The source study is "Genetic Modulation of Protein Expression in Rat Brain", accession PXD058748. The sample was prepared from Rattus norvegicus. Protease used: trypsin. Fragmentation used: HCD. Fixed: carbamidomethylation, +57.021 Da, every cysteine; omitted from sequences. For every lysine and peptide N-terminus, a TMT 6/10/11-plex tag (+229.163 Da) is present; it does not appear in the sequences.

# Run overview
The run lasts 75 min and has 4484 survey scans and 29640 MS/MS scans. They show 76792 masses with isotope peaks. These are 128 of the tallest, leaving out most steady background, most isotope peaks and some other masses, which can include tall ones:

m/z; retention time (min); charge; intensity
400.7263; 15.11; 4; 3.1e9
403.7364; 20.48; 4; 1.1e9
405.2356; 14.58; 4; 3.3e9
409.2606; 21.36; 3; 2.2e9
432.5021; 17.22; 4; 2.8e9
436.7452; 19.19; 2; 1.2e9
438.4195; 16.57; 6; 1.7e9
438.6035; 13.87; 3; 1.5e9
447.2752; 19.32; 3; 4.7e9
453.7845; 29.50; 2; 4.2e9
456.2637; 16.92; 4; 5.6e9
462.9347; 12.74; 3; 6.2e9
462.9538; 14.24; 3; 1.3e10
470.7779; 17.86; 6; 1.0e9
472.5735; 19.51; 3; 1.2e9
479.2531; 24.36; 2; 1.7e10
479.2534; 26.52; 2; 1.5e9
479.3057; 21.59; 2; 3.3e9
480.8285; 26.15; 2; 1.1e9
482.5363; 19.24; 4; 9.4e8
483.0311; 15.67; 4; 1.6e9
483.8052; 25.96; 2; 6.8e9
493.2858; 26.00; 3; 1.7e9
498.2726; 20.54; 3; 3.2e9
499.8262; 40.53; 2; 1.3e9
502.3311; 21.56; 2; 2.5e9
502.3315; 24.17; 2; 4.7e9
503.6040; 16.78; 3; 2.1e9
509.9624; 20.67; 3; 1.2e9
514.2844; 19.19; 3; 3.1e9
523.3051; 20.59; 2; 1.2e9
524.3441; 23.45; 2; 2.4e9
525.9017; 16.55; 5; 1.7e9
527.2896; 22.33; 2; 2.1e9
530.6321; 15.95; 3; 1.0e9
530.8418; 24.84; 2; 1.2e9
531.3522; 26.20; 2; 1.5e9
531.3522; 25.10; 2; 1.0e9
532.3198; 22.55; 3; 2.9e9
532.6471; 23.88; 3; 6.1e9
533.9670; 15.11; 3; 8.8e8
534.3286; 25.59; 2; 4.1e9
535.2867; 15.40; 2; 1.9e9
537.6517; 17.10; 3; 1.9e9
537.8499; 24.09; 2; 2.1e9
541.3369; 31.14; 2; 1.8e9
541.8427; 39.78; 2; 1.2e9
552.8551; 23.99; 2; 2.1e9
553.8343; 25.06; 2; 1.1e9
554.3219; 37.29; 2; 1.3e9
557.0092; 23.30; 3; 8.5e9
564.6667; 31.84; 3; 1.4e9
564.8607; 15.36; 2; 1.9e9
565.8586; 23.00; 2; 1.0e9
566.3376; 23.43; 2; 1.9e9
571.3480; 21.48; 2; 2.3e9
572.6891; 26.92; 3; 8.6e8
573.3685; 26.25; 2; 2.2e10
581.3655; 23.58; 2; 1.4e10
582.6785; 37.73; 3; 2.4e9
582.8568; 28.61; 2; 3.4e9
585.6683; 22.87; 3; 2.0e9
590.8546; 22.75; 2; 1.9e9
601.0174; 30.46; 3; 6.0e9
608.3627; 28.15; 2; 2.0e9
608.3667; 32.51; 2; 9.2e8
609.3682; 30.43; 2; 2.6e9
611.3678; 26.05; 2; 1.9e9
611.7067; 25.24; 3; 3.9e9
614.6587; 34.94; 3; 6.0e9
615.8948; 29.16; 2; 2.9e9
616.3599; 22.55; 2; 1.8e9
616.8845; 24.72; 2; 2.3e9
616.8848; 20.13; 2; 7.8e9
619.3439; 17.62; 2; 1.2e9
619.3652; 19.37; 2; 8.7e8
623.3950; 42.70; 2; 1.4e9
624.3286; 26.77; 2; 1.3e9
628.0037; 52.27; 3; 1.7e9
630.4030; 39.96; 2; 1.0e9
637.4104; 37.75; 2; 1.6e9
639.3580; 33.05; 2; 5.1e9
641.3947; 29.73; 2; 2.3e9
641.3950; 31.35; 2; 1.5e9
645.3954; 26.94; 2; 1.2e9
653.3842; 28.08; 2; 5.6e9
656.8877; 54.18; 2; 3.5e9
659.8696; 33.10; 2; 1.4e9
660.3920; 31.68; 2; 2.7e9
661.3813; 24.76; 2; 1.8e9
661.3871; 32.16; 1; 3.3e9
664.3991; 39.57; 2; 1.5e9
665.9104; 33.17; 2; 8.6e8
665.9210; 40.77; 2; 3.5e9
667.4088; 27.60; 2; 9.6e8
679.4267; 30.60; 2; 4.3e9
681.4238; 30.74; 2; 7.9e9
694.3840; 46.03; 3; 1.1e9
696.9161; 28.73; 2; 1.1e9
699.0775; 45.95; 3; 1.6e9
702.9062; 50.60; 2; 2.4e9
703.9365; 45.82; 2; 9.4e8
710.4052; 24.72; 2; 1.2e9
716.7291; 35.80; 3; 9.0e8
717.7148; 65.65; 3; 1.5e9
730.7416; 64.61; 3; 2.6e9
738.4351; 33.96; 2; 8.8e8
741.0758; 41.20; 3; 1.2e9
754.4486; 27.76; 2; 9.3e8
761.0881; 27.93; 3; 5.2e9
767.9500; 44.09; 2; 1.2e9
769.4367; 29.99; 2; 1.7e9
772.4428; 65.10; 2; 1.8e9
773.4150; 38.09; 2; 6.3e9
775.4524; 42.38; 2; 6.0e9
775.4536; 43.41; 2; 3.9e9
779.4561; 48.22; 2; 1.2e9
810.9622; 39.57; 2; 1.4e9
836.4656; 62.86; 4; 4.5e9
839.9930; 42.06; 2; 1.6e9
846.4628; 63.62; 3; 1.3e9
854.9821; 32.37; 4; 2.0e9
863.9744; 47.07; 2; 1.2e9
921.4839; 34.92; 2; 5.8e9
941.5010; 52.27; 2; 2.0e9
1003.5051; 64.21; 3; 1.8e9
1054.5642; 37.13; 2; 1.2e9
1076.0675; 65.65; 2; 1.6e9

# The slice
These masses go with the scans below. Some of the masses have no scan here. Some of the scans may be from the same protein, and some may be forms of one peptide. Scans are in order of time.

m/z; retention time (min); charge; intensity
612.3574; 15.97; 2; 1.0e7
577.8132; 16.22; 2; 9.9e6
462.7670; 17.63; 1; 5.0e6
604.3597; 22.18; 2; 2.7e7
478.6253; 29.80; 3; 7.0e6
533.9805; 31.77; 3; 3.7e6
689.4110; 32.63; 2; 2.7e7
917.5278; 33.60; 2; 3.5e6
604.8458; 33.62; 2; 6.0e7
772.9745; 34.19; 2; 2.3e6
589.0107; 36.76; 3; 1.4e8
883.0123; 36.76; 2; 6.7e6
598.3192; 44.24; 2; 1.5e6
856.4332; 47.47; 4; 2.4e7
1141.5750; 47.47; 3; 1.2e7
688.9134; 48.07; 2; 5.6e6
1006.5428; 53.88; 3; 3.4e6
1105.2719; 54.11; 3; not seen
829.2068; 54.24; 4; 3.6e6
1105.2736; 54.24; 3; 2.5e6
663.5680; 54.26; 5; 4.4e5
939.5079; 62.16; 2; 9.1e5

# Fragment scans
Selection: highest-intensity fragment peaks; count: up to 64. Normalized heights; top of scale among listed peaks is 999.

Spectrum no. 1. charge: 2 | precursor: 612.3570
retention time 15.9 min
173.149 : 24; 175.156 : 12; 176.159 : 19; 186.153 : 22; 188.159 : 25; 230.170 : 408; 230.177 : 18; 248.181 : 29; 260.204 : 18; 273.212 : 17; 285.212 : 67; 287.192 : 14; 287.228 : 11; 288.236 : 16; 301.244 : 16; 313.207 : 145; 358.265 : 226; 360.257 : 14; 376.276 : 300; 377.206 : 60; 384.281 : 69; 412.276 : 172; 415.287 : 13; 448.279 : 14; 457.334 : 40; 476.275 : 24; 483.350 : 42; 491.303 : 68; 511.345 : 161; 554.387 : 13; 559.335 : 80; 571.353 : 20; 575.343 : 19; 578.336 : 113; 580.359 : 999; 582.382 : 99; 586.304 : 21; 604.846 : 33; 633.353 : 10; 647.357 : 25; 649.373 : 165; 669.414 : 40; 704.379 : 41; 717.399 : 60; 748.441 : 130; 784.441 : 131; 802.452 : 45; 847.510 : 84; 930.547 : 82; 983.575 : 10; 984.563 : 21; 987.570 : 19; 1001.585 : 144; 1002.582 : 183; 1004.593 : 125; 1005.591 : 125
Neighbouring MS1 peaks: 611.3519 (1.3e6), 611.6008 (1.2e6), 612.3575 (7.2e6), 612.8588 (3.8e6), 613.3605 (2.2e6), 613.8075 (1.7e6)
Peak assignments: 376.28 y1 +K | 491.30 y2 +D | 578.34 y3 +S | 649.37 y4 +A | 748.44 y5 +V | 847.51 y6 +V | 377.21 b1 +M(ox) | 476.28 b2 +V | 575.34 b3 +V | 358.27 y1-H2O | 412.28 b2-CH4SO | 511.35 b3-CH4SO | 582.38 b4-CH4SO | 669.41 b5-CH4SO | 784.44 b6-CH4SO | 448.28 a2 | 580.36 prec-CH4SO++ | 230.17 intact tag
Best match: M(ox)VVASDK (confident, 99%)
Protein: Monofunctional C1-tetrahydrofolate synthase, mitochondrial (Mthfd1l, B2GUZ3)

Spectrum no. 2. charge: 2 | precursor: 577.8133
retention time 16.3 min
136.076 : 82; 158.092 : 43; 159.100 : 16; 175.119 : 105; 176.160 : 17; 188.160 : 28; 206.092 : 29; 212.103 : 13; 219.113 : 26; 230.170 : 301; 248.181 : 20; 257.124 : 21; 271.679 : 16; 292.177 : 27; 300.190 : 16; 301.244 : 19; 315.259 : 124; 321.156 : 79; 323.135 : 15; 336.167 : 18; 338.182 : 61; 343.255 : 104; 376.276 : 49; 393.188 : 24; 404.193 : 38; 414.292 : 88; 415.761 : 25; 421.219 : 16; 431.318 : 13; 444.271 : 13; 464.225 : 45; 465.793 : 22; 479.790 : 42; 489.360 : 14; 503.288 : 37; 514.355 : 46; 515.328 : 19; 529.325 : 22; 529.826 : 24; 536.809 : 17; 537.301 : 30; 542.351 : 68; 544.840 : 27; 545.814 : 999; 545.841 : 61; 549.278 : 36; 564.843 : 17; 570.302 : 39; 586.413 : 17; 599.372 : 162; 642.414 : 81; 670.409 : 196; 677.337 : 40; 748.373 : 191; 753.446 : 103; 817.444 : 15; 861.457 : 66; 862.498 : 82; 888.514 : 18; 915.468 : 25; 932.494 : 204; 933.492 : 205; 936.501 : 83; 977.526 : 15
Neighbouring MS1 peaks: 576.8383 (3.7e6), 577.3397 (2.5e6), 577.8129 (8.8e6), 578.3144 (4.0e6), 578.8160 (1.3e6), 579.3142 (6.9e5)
Peak assignments: 175.12 y1 +R | 338.18 y2 +Y | 343.26 b1 +I | 414.29 b2 +A | 542.35 b3 +Q | 599.37 b4 +G | 670.41 b5 +A | 817.44 b6 +M(ox) | 158.09 y1-NH3 | 321.16 y2-NH3 | 421.22 y3-CH4SO | 549.28 y5-CH4SO | 677.34 y6-CH4SO | 748.37 y7-CH4SO | 753.45 b6-CH4SO | 315.26 a1 | 514.36 a3 | 642.41 a5 | 545.81 prec-CH4SO++ | 257.12 AQG internal | 136.08 Y immonium | 230.17 intact tag
Best match: IAQGAM(ox)YR (confident, 99%)
Protein: Annexin A6 (Anxa6, P48037)

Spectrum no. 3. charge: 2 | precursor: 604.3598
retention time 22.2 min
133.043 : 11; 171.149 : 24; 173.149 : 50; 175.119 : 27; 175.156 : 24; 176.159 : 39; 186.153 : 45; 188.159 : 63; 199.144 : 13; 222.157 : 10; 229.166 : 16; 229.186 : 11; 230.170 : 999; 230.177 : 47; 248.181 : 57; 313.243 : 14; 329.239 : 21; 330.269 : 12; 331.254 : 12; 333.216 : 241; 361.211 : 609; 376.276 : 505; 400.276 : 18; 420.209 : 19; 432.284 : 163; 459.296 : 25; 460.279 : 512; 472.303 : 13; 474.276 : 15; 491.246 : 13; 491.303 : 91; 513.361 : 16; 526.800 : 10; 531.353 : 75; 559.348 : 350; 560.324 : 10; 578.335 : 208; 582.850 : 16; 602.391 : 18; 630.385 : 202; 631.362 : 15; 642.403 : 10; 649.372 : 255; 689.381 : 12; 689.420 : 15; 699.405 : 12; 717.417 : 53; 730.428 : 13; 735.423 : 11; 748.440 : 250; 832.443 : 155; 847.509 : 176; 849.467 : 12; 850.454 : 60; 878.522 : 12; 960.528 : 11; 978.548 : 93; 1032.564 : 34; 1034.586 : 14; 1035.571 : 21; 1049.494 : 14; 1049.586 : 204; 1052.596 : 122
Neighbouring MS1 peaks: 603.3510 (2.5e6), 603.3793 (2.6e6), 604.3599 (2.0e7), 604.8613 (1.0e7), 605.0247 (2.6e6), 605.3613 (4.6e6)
Compared with scan 1, the neutral mass is about 15.99 Da lighter. Recurring here: scan 1's y1, y2, y3, y4, y5 and y6. Shifted by that mass: that scan's b1 to 361.21, b2 to 460.28, b3 to 559.35.
Peak assignments: 376.28 y1 +K | 491.30 y2 +D | 578.34 y3 +S | 649.37 y4 +A | 748.44 y5 +V | 847.51 y6 +V | 361.21 b1 +M | 460.28 b2 +V | 559.35 b3 +V | 630.39 b4 +A | 717.42 b5 +S | 832.44 b6 +D | 474.28 y2-NH3 | 560.32 y3-H2O | 631.36 y4-H2O | 730.43 y5-H2O | 699.41 b5-H2O | 333.22 a1 | 432.28 a2 | 531.35 a3 | 602.39 a4 | 689.42 a5 | 171.15 VV-CO internal | 199.14 VV internal | 230.17 intact tag
Best match: MVVASDK (confident, 99%)
Protein: Monofunctional C1-tetrahydrofolate synthase, mitochondrial (Mthfd1l, B2GUZ3)

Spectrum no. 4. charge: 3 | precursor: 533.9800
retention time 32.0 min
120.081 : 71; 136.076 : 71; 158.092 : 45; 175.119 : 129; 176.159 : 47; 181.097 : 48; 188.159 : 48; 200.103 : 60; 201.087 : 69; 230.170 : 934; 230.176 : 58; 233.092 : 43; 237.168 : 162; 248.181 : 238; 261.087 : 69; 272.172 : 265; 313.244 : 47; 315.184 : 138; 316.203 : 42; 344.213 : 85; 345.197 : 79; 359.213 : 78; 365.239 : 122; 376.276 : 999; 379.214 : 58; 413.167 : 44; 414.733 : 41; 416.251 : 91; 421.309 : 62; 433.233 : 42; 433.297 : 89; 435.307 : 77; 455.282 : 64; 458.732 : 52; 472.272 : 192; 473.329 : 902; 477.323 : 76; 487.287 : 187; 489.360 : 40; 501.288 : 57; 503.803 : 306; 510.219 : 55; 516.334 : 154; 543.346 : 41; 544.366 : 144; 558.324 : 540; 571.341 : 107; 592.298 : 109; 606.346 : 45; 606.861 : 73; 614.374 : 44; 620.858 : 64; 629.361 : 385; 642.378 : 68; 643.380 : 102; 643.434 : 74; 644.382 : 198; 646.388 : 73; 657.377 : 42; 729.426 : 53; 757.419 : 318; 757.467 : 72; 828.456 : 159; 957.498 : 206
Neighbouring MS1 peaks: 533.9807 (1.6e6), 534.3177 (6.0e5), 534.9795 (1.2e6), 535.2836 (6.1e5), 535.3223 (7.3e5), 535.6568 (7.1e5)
Peak assignments: 376.28 y1 +K | 473.33 y2 +P | 237.17 y2++ | 544.37 y3 +A | 643.43 y4 +V | 416.25 b1 +W | 487.29 b2 +A | 558.32 b3 +A | 629.36 b4 +A | 757.42 b5 +Q | 828.46 b6 +A | 957.50 b7 +E | 729.43 a5 | 200.10 AQ internal | 201.09 AE internal | 230.17 intact tag
Best match: WAAAQAEVAPK (confident, 99%)
Protein: Bromodomain PHD finger transcription factor (Bptf, A0A8I5ZVH2)

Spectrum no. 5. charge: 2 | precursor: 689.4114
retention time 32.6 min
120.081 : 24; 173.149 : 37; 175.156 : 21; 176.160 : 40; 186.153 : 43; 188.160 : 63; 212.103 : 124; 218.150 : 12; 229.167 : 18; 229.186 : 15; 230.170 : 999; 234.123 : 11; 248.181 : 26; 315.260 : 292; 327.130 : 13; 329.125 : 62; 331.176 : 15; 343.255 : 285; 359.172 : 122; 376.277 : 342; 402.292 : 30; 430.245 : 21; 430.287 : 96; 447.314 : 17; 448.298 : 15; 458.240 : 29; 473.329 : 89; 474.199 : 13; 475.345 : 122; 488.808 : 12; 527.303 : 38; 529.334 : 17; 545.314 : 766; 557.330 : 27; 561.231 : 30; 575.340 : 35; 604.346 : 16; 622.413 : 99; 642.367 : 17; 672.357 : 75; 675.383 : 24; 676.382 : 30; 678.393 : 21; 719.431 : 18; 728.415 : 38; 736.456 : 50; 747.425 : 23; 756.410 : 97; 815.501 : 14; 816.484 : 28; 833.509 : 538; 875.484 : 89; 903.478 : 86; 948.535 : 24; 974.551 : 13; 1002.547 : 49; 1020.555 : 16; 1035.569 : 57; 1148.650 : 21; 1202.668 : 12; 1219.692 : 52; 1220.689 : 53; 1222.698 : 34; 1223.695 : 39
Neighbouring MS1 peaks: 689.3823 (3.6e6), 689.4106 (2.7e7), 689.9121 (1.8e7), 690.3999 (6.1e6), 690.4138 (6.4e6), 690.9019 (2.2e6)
Peak assignments: 376.28 y1 +K | 475.35 y2 +V | 622.41 y3 +F | 736.46 y4 +N | 833.51 y5 +P | 948.54 y6 +D | 1035.57 y7 +S | 343.26 b1 +I | 430.29 b2 +S | 545.31 b3 +D | 642.37 b4 +P | 756.41 b5 +N | 903.48 b6 +F | 1002.55 b7 +V | 719.43 y4-NH3 | 816.48 y5-NH3 | 527.30 b3-H2O | 315.26 a1 | 402.29 a2 | 728.42 a5 | 875.48 a6 | 974.55 a7 | 212.10 PN internal | 327.13 DPN internal | 359.17 PNF internal | 458.24 PNFV internal | 474.20 DPNF internal | 120.08 F immonium | 230.17 intact tag
Best match: ISDPNFVK (confident, 99%)
Protein: Phosphatidylinositol 4-kinase type 2-alpha (Pi4k2a, Q99M64)

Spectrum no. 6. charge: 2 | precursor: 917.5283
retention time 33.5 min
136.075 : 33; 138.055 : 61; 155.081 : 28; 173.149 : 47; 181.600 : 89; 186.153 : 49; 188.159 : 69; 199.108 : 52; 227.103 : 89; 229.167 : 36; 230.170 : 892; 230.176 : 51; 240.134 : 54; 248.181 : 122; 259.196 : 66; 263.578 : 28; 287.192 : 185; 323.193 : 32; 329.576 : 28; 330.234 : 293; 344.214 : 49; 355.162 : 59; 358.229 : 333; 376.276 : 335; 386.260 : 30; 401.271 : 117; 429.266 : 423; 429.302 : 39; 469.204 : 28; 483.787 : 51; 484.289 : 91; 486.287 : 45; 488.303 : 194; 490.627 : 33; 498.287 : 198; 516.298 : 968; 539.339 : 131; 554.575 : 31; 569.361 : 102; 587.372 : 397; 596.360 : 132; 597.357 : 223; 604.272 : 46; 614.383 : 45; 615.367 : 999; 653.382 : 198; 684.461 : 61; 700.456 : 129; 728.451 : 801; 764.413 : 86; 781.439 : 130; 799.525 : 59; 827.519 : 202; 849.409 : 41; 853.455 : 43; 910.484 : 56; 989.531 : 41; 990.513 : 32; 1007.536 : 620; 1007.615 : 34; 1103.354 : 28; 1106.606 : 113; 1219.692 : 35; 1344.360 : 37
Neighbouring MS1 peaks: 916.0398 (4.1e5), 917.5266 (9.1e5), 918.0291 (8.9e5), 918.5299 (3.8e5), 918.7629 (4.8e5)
Peak assignments: 376.28 y1 +K | 539.34 y2 +Y | 596.36 y3 +G | 653.38 y4 +G | 781.44 y5 +Q | 910.48 y6 +E | 1007.54 y7 +P | 1106.61 y8 +V | 1219.69 y9 +L | 287.19 b1 +G | 358.23 b2 +A | 429.27 b3 +A | 516.30 b4 +S | 615.37 b5 +V | 728.45 b6 +L | 827.52 b7 +V | 764.41 y5-NH3 | 989.53 y7-H2O | 990.51 y7-NH3 | 498.29 b4-H2O | 597.36 b5-H2O | 259.20 a1 | 330.23 a2 | 401.27 a3 | 488.30 a4 | 587.37 a5 | 700.46 a6 | 799.53 a7 | 199.11 PE-CO internal | 227.10 PE internal | 355.16 PEQ internal | 469.20 PEQGG internal | 136.08 Y immonium | 230.17 intact tag
Best match: GAASVLVPEQGGYK (confident, 99%)
Protein: TNF receptor-associated factor (Traf3, A0A0G2K7X2)

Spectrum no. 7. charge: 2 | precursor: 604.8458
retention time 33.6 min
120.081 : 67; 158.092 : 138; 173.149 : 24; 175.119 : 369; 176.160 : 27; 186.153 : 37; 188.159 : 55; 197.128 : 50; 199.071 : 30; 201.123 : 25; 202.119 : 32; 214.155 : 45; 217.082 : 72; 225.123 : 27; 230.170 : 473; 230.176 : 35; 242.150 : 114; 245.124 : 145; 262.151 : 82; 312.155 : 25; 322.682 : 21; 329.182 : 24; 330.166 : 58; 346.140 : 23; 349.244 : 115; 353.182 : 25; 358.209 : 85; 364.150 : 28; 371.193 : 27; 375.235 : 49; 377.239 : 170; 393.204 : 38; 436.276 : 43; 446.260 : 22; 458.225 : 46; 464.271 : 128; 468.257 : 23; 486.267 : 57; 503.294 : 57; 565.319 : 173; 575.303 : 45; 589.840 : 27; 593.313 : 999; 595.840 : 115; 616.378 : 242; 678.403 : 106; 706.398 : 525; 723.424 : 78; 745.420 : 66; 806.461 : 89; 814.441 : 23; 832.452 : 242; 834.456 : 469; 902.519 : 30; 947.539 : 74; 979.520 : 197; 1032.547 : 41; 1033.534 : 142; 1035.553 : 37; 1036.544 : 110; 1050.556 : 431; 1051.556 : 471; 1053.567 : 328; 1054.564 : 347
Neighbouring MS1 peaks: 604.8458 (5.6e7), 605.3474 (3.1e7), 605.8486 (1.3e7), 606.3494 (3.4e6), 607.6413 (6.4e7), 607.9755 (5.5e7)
Peak assignments: 175.12 y1 +R | 262.15 y2 +S | 375.24 y3 +L | 503.29 y4 +Q | 616.38 y5 +I | 745.42 y6 +E | 832.45 y7 +S | 377.24 b1 +F | 464.27 b2 +S | 593.31 b3 +E | 706.40 b4 +I | 834.46 b5 +Q | 947.54 b6 +L | 158.09 y1-NH3 | 245.12 y2-NH3 | 358.21 y3-NH3 | 486.27 y4-NH3 | 814.44 y7-H2O | 446.26 b2-H2O | 575.30 b3-H2O | 349.24 a1 | 436.28 a2 | 565.32 a3 | 678.40 a4 | 806.46 a5 | 595.84 prec-H2O++ | 199.07 SE-H2O internal | 201.12 LS internal | 214.16 IQ-CO internal | 217.08 SE internal | 242.15 IQ internal | 312.16 SEI-H2O internal | 329.18 QLS internal | 330.17 SEI internal | 353.18 EIQ-H2O internal | 371.19 EIQ internal | 458.23 SEIQ internal | 120.08 F immonium | 230.17 intact tag
Best match: FSEIQLSR (confident, 99%)
Protein: Monofunctional C1-tetrahydrofolate synthase, mitochondrial (Mthfd1l, B2GUZ3)

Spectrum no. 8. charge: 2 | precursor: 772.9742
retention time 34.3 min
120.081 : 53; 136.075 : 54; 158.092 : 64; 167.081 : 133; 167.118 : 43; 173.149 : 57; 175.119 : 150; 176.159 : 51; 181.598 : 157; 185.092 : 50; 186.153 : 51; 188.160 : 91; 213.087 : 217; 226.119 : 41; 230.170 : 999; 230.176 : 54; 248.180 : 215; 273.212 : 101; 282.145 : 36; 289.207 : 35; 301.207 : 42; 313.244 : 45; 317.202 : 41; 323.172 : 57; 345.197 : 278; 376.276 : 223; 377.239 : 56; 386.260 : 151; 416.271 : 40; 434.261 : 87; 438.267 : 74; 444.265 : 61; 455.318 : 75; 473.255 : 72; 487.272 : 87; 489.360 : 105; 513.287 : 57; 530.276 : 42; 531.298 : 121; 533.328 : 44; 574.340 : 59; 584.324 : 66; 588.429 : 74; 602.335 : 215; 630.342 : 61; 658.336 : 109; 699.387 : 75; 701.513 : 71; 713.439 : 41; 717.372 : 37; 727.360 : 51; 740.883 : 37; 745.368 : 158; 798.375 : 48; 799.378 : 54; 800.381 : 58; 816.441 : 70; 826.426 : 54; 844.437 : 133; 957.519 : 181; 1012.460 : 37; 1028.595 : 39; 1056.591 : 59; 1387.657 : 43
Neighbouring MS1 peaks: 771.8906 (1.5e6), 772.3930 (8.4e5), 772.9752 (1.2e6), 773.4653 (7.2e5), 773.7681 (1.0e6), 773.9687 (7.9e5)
Peak assignments: 376.28 y1 +K | 489.36 y2 +L | 588.43 y3 +V | 701.51 y4 +L | 345.20 b1 +D | 473.26 b2 +Q | 530.28 b3 +G | 658.34 b4 +Q | 745.37 b5 +S | 844.44 b6 +V | 957.52 b7 +L | 1056.59 b8 +V | 727.36 b5-H2O | 826.43 b6-H2O | 317.20 a1 | 630.34 a4 | 717.37 a5 | 816.44 a6 | 1028.60 a8 | 230.17 intact tag
Best match: DQGQSVLVLK (confident, 99%)
Protein: Rap guanine nucleotide exchange factor 5 (Rapgef5, A0A8I6A853)

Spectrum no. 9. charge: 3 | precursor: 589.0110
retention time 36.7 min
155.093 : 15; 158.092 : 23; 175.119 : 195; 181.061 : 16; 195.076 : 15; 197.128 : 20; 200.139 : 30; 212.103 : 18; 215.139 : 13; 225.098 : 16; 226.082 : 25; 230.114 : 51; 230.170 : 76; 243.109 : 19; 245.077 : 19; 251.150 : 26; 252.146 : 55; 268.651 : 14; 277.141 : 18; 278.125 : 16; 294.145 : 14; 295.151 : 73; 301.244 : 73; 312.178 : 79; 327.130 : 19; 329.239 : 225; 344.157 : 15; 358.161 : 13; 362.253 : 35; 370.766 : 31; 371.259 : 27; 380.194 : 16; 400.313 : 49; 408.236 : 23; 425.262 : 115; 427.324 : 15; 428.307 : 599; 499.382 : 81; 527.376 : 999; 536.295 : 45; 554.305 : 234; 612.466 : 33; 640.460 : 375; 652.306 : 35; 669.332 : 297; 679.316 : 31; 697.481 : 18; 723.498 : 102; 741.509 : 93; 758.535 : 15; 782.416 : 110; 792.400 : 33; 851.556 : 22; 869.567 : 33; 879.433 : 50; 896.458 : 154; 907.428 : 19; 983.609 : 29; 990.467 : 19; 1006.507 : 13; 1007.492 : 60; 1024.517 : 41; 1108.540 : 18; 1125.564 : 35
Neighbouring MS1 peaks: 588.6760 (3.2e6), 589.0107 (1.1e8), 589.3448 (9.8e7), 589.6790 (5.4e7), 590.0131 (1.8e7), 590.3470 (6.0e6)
Peak assignments: 175.12 y1 +R | 312.18 y2 +H | 425.26 y3 +L | 554.31 y4 +E | 669.33 y5 +D | 782.42 y6 +I | 896.46 y7 +N | 1024.52 y8 +Q | 1125.56 y9 +T | 329.24 b1 +V | 428.31 b2 +V | 527.38 b3 +V | 640.46 b4 +I | 741.51 b5 +T | 869.57 b6 +Q | 983.61 b7 +N | 158.09 y1-NH3 | 295.15 y2-NH3 | 408.24 y3-NH3 | 536.30 y4-H2O | 268.65 y4-H2O++ | 652.31 y5-NH3 | 879.43 y7-NH3 | 1006.51 y8-H2O | 1007.49 y8-NH3 | 1108.54 y9-NH3 | 723.50 b5-H2O | 851.56 b6-H2O | 301.24 a1 | 400.31 a2 | 499.38 a3 | 612.47 a4 | 197.13 IT-H2O internal | 212.10 TQ-H2O internal | 215.14 IT internal | 230.11 TQ internal | 243.11 QN internal | 245.08 DE internal | 251.15 LH internal | 344.16 TQN internal | 358.16 IDE internal | 380.19 ELH internal | 230.17 intact tag
Best match: VVVITQNIDELHR (confident, 99%)
Protein: NAD-dependent protein deacylase sirtuin-5, mitochondrial (Sirt5, Q68FX9)

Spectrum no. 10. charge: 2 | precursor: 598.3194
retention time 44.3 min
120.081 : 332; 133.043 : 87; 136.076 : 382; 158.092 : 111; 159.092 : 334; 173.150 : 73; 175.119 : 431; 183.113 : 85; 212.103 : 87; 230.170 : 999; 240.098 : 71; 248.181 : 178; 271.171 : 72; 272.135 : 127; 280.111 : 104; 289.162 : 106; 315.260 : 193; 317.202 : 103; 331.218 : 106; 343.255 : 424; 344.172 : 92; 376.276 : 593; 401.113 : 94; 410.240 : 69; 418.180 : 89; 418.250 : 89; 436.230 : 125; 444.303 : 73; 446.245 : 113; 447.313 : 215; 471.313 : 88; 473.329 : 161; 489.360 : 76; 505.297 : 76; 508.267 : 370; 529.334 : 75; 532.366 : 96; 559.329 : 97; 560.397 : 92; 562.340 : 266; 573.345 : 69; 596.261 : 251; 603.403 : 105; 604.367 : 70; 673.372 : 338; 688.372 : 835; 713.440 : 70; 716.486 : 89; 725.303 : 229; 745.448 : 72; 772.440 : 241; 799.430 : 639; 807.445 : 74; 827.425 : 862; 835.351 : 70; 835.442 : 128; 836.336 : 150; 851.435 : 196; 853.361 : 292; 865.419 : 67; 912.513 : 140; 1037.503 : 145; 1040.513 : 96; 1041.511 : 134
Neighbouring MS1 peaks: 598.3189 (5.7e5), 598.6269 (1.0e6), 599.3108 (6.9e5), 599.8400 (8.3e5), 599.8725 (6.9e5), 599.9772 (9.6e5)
Peak assignments: 175.12 y1 +R | 508.27 y3 +FW | 865.42 y6 +IED | 331.22 b1 +T | 444.30 b2 +I | 573.35 b3 +E | 688.37 b4 +D | 835.44 b5 +F | 158.09 y1-NH3 | 344.17 y2-NH3 | 807.45 a5 | 120.08 F immonium | 159.09 W immonium | 230.17 intact tag
Best match: TIEDFWR (probable, 90%); or TLEDFWR (unlikely, 5%)
Mass alone cannot separate the I and L versions.
Protein: Receptor-type tyrosine-protein phosphatase alpha (Ptpra, A0A8J8YBN3)

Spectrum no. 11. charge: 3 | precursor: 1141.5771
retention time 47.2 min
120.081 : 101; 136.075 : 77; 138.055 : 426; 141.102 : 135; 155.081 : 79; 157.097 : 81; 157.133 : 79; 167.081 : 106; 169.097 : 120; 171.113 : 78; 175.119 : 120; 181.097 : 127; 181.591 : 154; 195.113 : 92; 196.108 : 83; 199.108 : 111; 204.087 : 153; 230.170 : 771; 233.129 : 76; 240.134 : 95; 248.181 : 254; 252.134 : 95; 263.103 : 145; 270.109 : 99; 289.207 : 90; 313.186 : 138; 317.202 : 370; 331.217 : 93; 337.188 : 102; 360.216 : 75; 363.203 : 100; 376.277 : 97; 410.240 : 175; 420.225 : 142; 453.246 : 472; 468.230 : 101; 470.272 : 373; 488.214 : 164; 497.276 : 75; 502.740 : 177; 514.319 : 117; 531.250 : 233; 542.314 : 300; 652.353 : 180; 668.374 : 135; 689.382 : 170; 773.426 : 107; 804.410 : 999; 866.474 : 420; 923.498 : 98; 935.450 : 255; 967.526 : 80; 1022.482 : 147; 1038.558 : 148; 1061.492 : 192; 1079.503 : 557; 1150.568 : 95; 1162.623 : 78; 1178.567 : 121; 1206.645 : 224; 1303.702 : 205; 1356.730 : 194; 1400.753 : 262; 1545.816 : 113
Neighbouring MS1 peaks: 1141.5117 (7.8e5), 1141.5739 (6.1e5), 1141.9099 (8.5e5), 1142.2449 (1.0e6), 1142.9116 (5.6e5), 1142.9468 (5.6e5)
Peak assignments: 175.12 y1 +R | 470.27 y4 +PPT | 668.37 y6 +PT | 866.47 y8 +PT | 967.53 y9 +T | 1038.56 y10 +A | 1206.65 y12 +PA | 1303.70 y13 +P | 652.35 y13++ | 1400.75 y14 +P | 317.20 b1 +S | 542.31 b4 +PGA | 689.38 b5 +F | 804.41 b6 +D | 935.45 b7 +M | 1022.48 b8 +S | 1079.50 b9 +G | 1178.57 b10 +V | 453.25 y4-NH3 | 1061.49 b9-H2O | 289.21 a1 | 514.32 a4 | 141.10 PA-CO internal | 155.08 PG internal | 157.10 GV internal | 169.10 PA internal | 171.11 TP-CO internal | 181.10 TP-H2O internal | 195.11 PP internal | 199.11 TP internal | 240.13 PAA internal | 263.10 FD internal | 337.19 PPAA internal | 363.20 PPPA internal | 488.21 PGAFD internal | 120.08 F immonium | 230.17 intact tag
Best match: SPGAFDMSGVGGSLAESVGSPPPAATPTPTPPTR (confident, 99%)
Protein: Epsin-1 (Epn1, O88339)

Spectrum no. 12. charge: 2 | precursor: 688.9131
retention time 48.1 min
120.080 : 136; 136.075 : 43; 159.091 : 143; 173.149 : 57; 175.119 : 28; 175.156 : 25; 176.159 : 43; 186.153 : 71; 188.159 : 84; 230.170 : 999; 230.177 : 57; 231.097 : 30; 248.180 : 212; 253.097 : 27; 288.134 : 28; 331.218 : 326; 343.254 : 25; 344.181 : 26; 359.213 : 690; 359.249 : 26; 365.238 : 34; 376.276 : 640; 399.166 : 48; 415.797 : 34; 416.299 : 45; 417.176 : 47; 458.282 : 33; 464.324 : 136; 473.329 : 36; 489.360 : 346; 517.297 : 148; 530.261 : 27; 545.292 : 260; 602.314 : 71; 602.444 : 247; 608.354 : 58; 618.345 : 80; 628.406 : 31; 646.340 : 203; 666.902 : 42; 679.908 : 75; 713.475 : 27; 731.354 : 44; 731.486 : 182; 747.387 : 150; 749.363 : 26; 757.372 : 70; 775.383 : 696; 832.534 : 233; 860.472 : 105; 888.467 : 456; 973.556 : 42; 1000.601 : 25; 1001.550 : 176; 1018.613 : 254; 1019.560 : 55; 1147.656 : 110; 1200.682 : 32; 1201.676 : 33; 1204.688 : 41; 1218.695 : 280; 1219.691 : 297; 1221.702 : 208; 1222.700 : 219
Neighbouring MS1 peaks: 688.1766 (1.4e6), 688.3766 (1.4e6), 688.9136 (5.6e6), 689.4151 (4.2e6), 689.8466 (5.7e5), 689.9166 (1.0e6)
Peak assignments: 376.28 y1 +K | 489.36 y2 +L | 602.44 y3 +L | 731.49 y4 +E | 832.53 y5 +T | 1018.61 y6 +W | 359.21 b1 +E | 545.29 b2 +W | 646.34 b3 +T | 775.38 b4 +E | 888.47 b5 +L | 1001.55 b6 +L | 359.25 y1-NH3 | 713.48 y4-H2O | 1000.60 y6-H2O | 757.37 b4-H2O | 331.22 a1 | 517.30 a2 | 618.35 a3 | 747.39 a4 | 860.47 a5 | 973.56 a6 | 679.91 prec-H2O++ | 231.10 TE internal | 288.13 WT internal | 344.18 TEL internal | 399.17 WTE-H2O internal | 417.18 WTE internal | 530.26 WTEL internal | 159.09 W immonium | 230.17 intact tag
Best match: EWTELLK (confident, 99%)
Protein: ubiquitinyl hydrolase 1 (Otud7a, A0ABK0LYK0)

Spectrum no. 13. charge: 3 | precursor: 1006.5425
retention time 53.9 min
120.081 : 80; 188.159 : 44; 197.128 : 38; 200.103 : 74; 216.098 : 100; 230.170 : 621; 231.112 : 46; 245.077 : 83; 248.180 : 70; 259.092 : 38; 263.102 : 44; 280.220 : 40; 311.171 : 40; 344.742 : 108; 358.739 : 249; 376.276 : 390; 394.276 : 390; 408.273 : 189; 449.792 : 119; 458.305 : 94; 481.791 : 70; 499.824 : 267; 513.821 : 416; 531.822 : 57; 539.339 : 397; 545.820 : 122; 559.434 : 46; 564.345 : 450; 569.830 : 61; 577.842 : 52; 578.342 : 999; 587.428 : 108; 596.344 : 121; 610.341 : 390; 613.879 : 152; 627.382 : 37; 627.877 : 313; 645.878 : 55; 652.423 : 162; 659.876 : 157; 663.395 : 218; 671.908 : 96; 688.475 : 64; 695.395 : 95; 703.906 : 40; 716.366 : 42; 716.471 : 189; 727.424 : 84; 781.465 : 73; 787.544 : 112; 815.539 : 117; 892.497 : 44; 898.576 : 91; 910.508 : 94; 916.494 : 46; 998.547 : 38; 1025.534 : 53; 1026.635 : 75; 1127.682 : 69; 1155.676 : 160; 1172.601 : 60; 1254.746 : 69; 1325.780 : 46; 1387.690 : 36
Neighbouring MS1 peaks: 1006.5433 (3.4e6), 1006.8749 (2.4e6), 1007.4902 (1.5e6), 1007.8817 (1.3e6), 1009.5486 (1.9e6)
Peak assignments: 376.28 y1 +K | 539.34 y2 +Y | 652.42 y3 +L | 781.47 y4 +E | 910.51 y5 +E | 1025.53 y6 +D | 1172.60 y7 +F | 1387.69 y9 +SQ | 587.43 b1 +K | 716.47 b2 +E | 358.74 b2++ | 815.54 b3 +V | 408.27 b3++ | 481.79 b4++ +M(ox) | 545.82 b5++ +Q | 610.34 b6++ +E | 659.88 b7++ +V | 695.40 b8++ +A | 892.50 y5-H2O | 898.58 b4-CH4SO | 1026.64 b5-CH4SO | 1155.68 b6-CH4SO | 1254.75 b7-CH4SO | 1325.78 b8-CH4SO | 559.43 a1 | 688.48 a2 | 787.54 a3 | 120.08 F immonium | 230.17 intact tag
Best match: KEVM(ox)QEVAQLSQFDEELYK (confident, 99%)
Protein: Serine--tRNA ligase, cytoplasmic (Sars1, Q6P799)

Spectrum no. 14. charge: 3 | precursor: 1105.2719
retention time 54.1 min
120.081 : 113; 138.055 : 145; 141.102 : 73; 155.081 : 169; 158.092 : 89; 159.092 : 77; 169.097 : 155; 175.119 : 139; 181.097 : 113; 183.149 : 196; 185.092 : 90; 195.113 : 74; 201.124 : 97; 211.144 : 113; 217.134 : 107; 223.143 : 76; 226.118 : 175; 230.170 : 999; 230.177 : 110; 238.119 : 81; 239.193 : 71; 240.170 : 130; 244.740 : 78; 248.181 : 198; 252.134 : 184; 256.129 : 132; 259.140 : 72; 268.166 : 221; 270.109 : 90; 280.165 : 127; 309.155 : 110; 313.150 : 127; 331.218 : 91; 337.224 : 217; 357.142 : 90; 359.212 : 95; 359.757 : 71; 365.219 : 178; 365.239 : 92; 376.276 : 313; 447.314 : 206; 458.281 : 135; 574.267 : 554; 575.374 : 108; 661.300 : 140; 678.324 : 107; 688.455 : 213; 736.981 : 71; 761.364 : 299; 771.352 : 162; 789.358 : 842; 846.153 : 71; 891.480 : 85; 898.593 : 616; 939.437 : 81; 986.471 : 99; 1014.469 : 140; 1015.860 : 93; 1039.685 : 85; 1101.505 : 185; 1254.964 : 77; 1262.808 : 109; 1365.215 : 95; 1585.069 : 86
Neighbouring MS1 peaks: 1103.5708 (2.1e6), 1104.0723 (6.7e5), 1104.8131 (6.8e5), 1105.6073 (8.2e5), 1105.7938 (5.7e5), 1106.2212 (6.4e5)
Peak assignments: 376.28 y1 +K | 447.31 y2 +A | 575.37 y3 +Q | 688.46 y4 +L | 898.59 y6 +PL | 1262.81 y10 | 574.27 b4 | 661.30 b5 +S | 789.36 b6 +Q | 1014.47 b8 +PQ | 1101.51 b9 +S | 771.35 b6-H2O | 761.36 a6 | 986.47 a8 | 238.12 SPA-H2O internal | 252.13 GPP internal | 256.13 SPA internal | 268.17 PAV internal | 309.16 GPPG internal | 313.15 SQP internal | 365.22 PPGI internal | 230.17 intact tag
Best match: DGGDSQPQSPAVLSPTVEGPPGIPLLQAK (probable, 90%)
Protein: Tankyrase 1 binding protein 1 (Tnks1bp1, D3ZF26)

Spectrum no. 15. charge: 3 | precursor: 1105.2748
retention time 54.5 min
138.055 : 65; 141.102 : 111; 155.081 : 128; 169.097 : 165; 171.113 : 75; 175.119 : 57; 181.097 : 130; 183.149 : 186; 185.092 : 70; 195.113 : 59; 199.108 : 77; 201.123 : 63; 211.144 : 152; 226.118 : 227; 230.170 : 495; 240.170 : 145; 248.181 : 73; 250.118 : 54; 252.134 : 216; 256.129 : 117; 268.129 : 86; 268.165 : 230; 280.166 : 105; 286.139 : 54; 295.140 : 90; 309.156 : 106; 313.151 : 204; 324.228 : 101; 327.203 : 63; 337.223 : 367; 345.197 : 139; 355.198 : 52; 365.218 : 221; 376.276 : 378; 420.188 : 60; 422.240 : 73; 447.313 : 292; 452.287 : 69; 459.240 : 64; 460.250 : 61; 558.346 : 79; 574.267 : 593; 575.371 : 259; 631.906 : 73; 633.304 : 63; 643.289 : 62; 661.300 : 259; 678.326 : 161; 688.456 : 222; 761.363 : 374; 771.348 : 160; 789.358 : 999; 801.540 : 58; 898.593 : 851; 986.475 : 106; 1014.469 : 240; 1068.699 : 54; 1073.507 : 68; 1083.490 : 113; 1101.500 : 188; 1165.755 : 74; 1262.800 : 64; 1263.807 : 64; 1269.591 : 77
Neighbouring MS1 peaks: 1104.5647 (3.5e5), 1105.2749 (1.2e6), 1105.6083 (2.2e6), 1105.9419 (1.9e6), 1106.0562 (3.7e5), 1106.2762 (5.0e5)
The same precursor as scan 14 and at about the same time. Shared peaks include that scan's b8, b9, y1, y2, y3, y4, y6 and y10.
Peak assignments: 376.28 y1 +K | 447.31 y2 +A | 575.37 y3 +Q | 688.46 y4 +L | 801.54 y5 +L | 898.59 y6 +P | 1068.70 y8 +GI | 1165.76 y9 +P | 1262.80 y10 +P | 631.91 y10++ | 345.20 b1 +D | 459.24 b3 +GG | 574.27 b4 +D | 661.30 b5 +S | 789.36 b6 +Q | 1014.47 b8 +PQ | 1101.50 b9 +S | 1269.59 b11 +PA | 558.35 y3-NH3 | 643.29 b5-H2O | 771.35 b6-H2O | 1083.49 b9-H2O | 633.30 a5 | 761.36 a6 | 986.48 a8 | 1073.51 a9 | 141.10 PA-CO internal | 155.08 GP internal | 169.10 PA internal | 171.11 AV internal | 181.10 PT-H2O internal | 183.15 IP-CO internal | 185.09 SP internal | 195.11 PP internal | 199.11 PT internal | 201.12 LS internal | 211.14 IP internal | 226.12 QP internal | 252.13 GPP internal | 256.13 SPA internal | 268.13 SPT-H2O internal | 268.17 PAV internal | 286.14 SPT internal | 295.14 SQP-H2O internal | 309.16 GPPG internal | 313.15 SQP internal | 324.23 IPL internal | 355.20 SPAV internal | 365.22 PPGI internal | 452.29 PLLQ internal | 230.17 intact tag | 1263.81 y10 13C
Best match: DGGDSQPQSPAVLSPTVEGPPGIPLLQAK (confident, 99%)
Protein: Tankyrase 1 binding protein 1 (Tnks1bp1, D3ZF26)

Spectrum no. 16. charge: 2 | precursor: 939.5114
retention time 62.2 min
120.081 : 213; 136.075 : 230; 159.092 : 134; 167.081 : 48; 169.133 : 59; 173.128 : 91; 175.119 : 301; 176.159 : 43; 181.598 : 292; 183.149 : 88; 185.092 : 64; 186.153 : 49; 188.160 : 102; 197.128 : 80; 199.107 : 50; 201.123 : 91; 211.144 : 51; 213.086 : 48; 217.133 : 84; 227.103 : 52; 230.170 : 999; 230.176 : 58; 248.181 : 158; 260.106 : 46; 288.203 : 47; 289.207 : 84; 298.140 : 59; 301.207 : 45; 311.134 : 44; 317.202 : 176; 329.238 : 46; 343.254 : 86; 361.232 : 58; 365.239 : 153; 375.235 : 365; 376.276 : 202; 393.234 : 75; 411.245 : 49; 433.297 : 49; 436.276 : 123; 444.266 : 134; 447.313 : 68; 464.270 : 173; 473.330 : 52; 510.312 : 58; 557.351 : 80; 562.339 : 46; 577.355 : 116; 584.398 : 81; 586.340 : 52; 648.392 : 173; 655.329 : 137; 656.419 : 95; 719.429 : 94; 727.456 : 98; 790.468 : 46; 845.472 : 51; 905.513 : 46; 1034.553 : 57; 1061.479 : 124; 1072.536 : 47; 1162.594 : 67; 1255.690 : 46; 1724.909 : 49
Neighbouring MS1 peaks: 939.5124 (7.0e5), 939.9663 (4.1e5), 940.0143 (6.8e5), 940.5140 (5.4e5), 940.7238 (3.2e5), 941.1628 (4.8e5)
Peak assignments: 175.12 y1 +R | 288.20 y2 +L | 375.24 y3 +S | 845.47 y7 | 317.20 b1 +S | 464.27 b2 +F | 577.36 b3 +L | 648.39 b4 +A | 719.43 b5 +A | 790.47 b6 +A | 1162.59 b9 +NEE | 289.21 a1 | 436.28 a2 | 120.08 F immonium | 230.17 intact tag
Best match: SFLAAANEEILDSLR (confident, 99%)
Protein: Bromodomain PHD finger transcription factor (Bptf, A0A8I5ZVH2)

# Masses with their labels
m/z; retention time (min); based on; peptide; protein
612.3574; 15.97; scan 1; M(ox)VVASDK; Mthfd1l
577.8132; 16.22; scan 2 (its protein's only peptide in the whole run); IAQGAM(ox)YR; Anxa6 (rests on one peptide)
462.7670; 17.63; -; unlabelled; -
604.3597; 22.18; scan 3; MVVASDK; Mthfd1l
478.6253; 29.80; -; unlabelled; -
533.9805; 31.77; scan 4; WAAAQAEVAPK; Bptf
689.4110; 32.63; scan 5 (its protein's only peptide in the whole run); ISDPNFVK; Pi4k2a (rests on one peptide)
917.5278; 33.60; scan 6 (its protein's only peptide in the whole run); GAASVLVPEQGGYK; Traf3 (rests on one peptide)
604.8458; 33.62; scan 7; FSEIQLSR; Mthfd1l
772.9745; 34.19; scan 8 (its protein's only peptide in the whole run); DQGQSVLVLK; Rapgef5 (rests on one peptide)
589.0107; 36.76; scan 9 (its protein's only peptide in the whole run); VVVITQNIDELHR; Sirt5 (rests on one peptide)
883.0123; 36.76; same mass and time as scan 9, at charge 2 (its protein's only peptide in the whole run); VVVITQNIDELHR; Sirt5 (rests on one peptide)
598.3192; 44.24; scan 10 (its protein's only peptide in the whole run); TIEDFWR; Ptpra (rests on one peptide)
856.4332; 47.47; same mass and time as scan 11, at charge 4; SPGAFDMSGVGGSLAESVGSPPPAATPTPTPPTR; Epn1
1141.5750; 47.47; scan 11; SPGAFDMSGVGGSLAESVGSPPPAATPTPTPPTR; Epn1
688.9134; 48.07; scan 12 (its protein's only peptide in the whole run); EWTELLK; Otud7a (rests on one peptide)
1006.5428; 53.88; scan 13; KEVM(ox)QEVAQLSQFDEELYK; Sars1
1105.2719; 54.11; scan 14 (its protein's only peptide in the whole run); DGGDSQPQSPAVLSPTVEGPPGIPLLQAK; Tnks1bp1 (rests on one peptide)
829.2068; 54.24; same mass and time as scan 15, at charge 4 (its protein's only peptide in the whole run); DGGDSQPQSPAVLSPTVEGPPGIPLLQAK; Tnks1bp1 (rests on one peptide)
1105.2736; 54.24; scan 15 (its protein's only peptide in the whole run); DGGDSQPQSPAVLSPTVEGPPGIPLLQAK; Tnks1bp1 (rests on one peptide)
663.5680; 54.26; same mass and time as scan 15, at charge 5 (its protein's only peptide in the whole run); DGGDSQPQSPAVLSPTVEGPPGIPLLQAK; Tnks1bp1 (rests on one peptide)
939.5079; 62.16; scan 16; SFLAAANEEILDSLR; Bptf

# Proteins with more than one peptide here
- Scans 1, 3 and 7: 2 peptides of Monofunctional C1-tetrahydrofolate synthase, mitochondrial (Mthfd1l, B2GUZ3). These scans cover residues 531-538 and 631-637 of its 977 residues.
- Scans 4 and 16: 2 peptides of Bromodomain PHD finger transcription factor (Bptf, A0A8I5ZVH2). These scans cover residues 62-72 and 557-571 of its 3111 residues.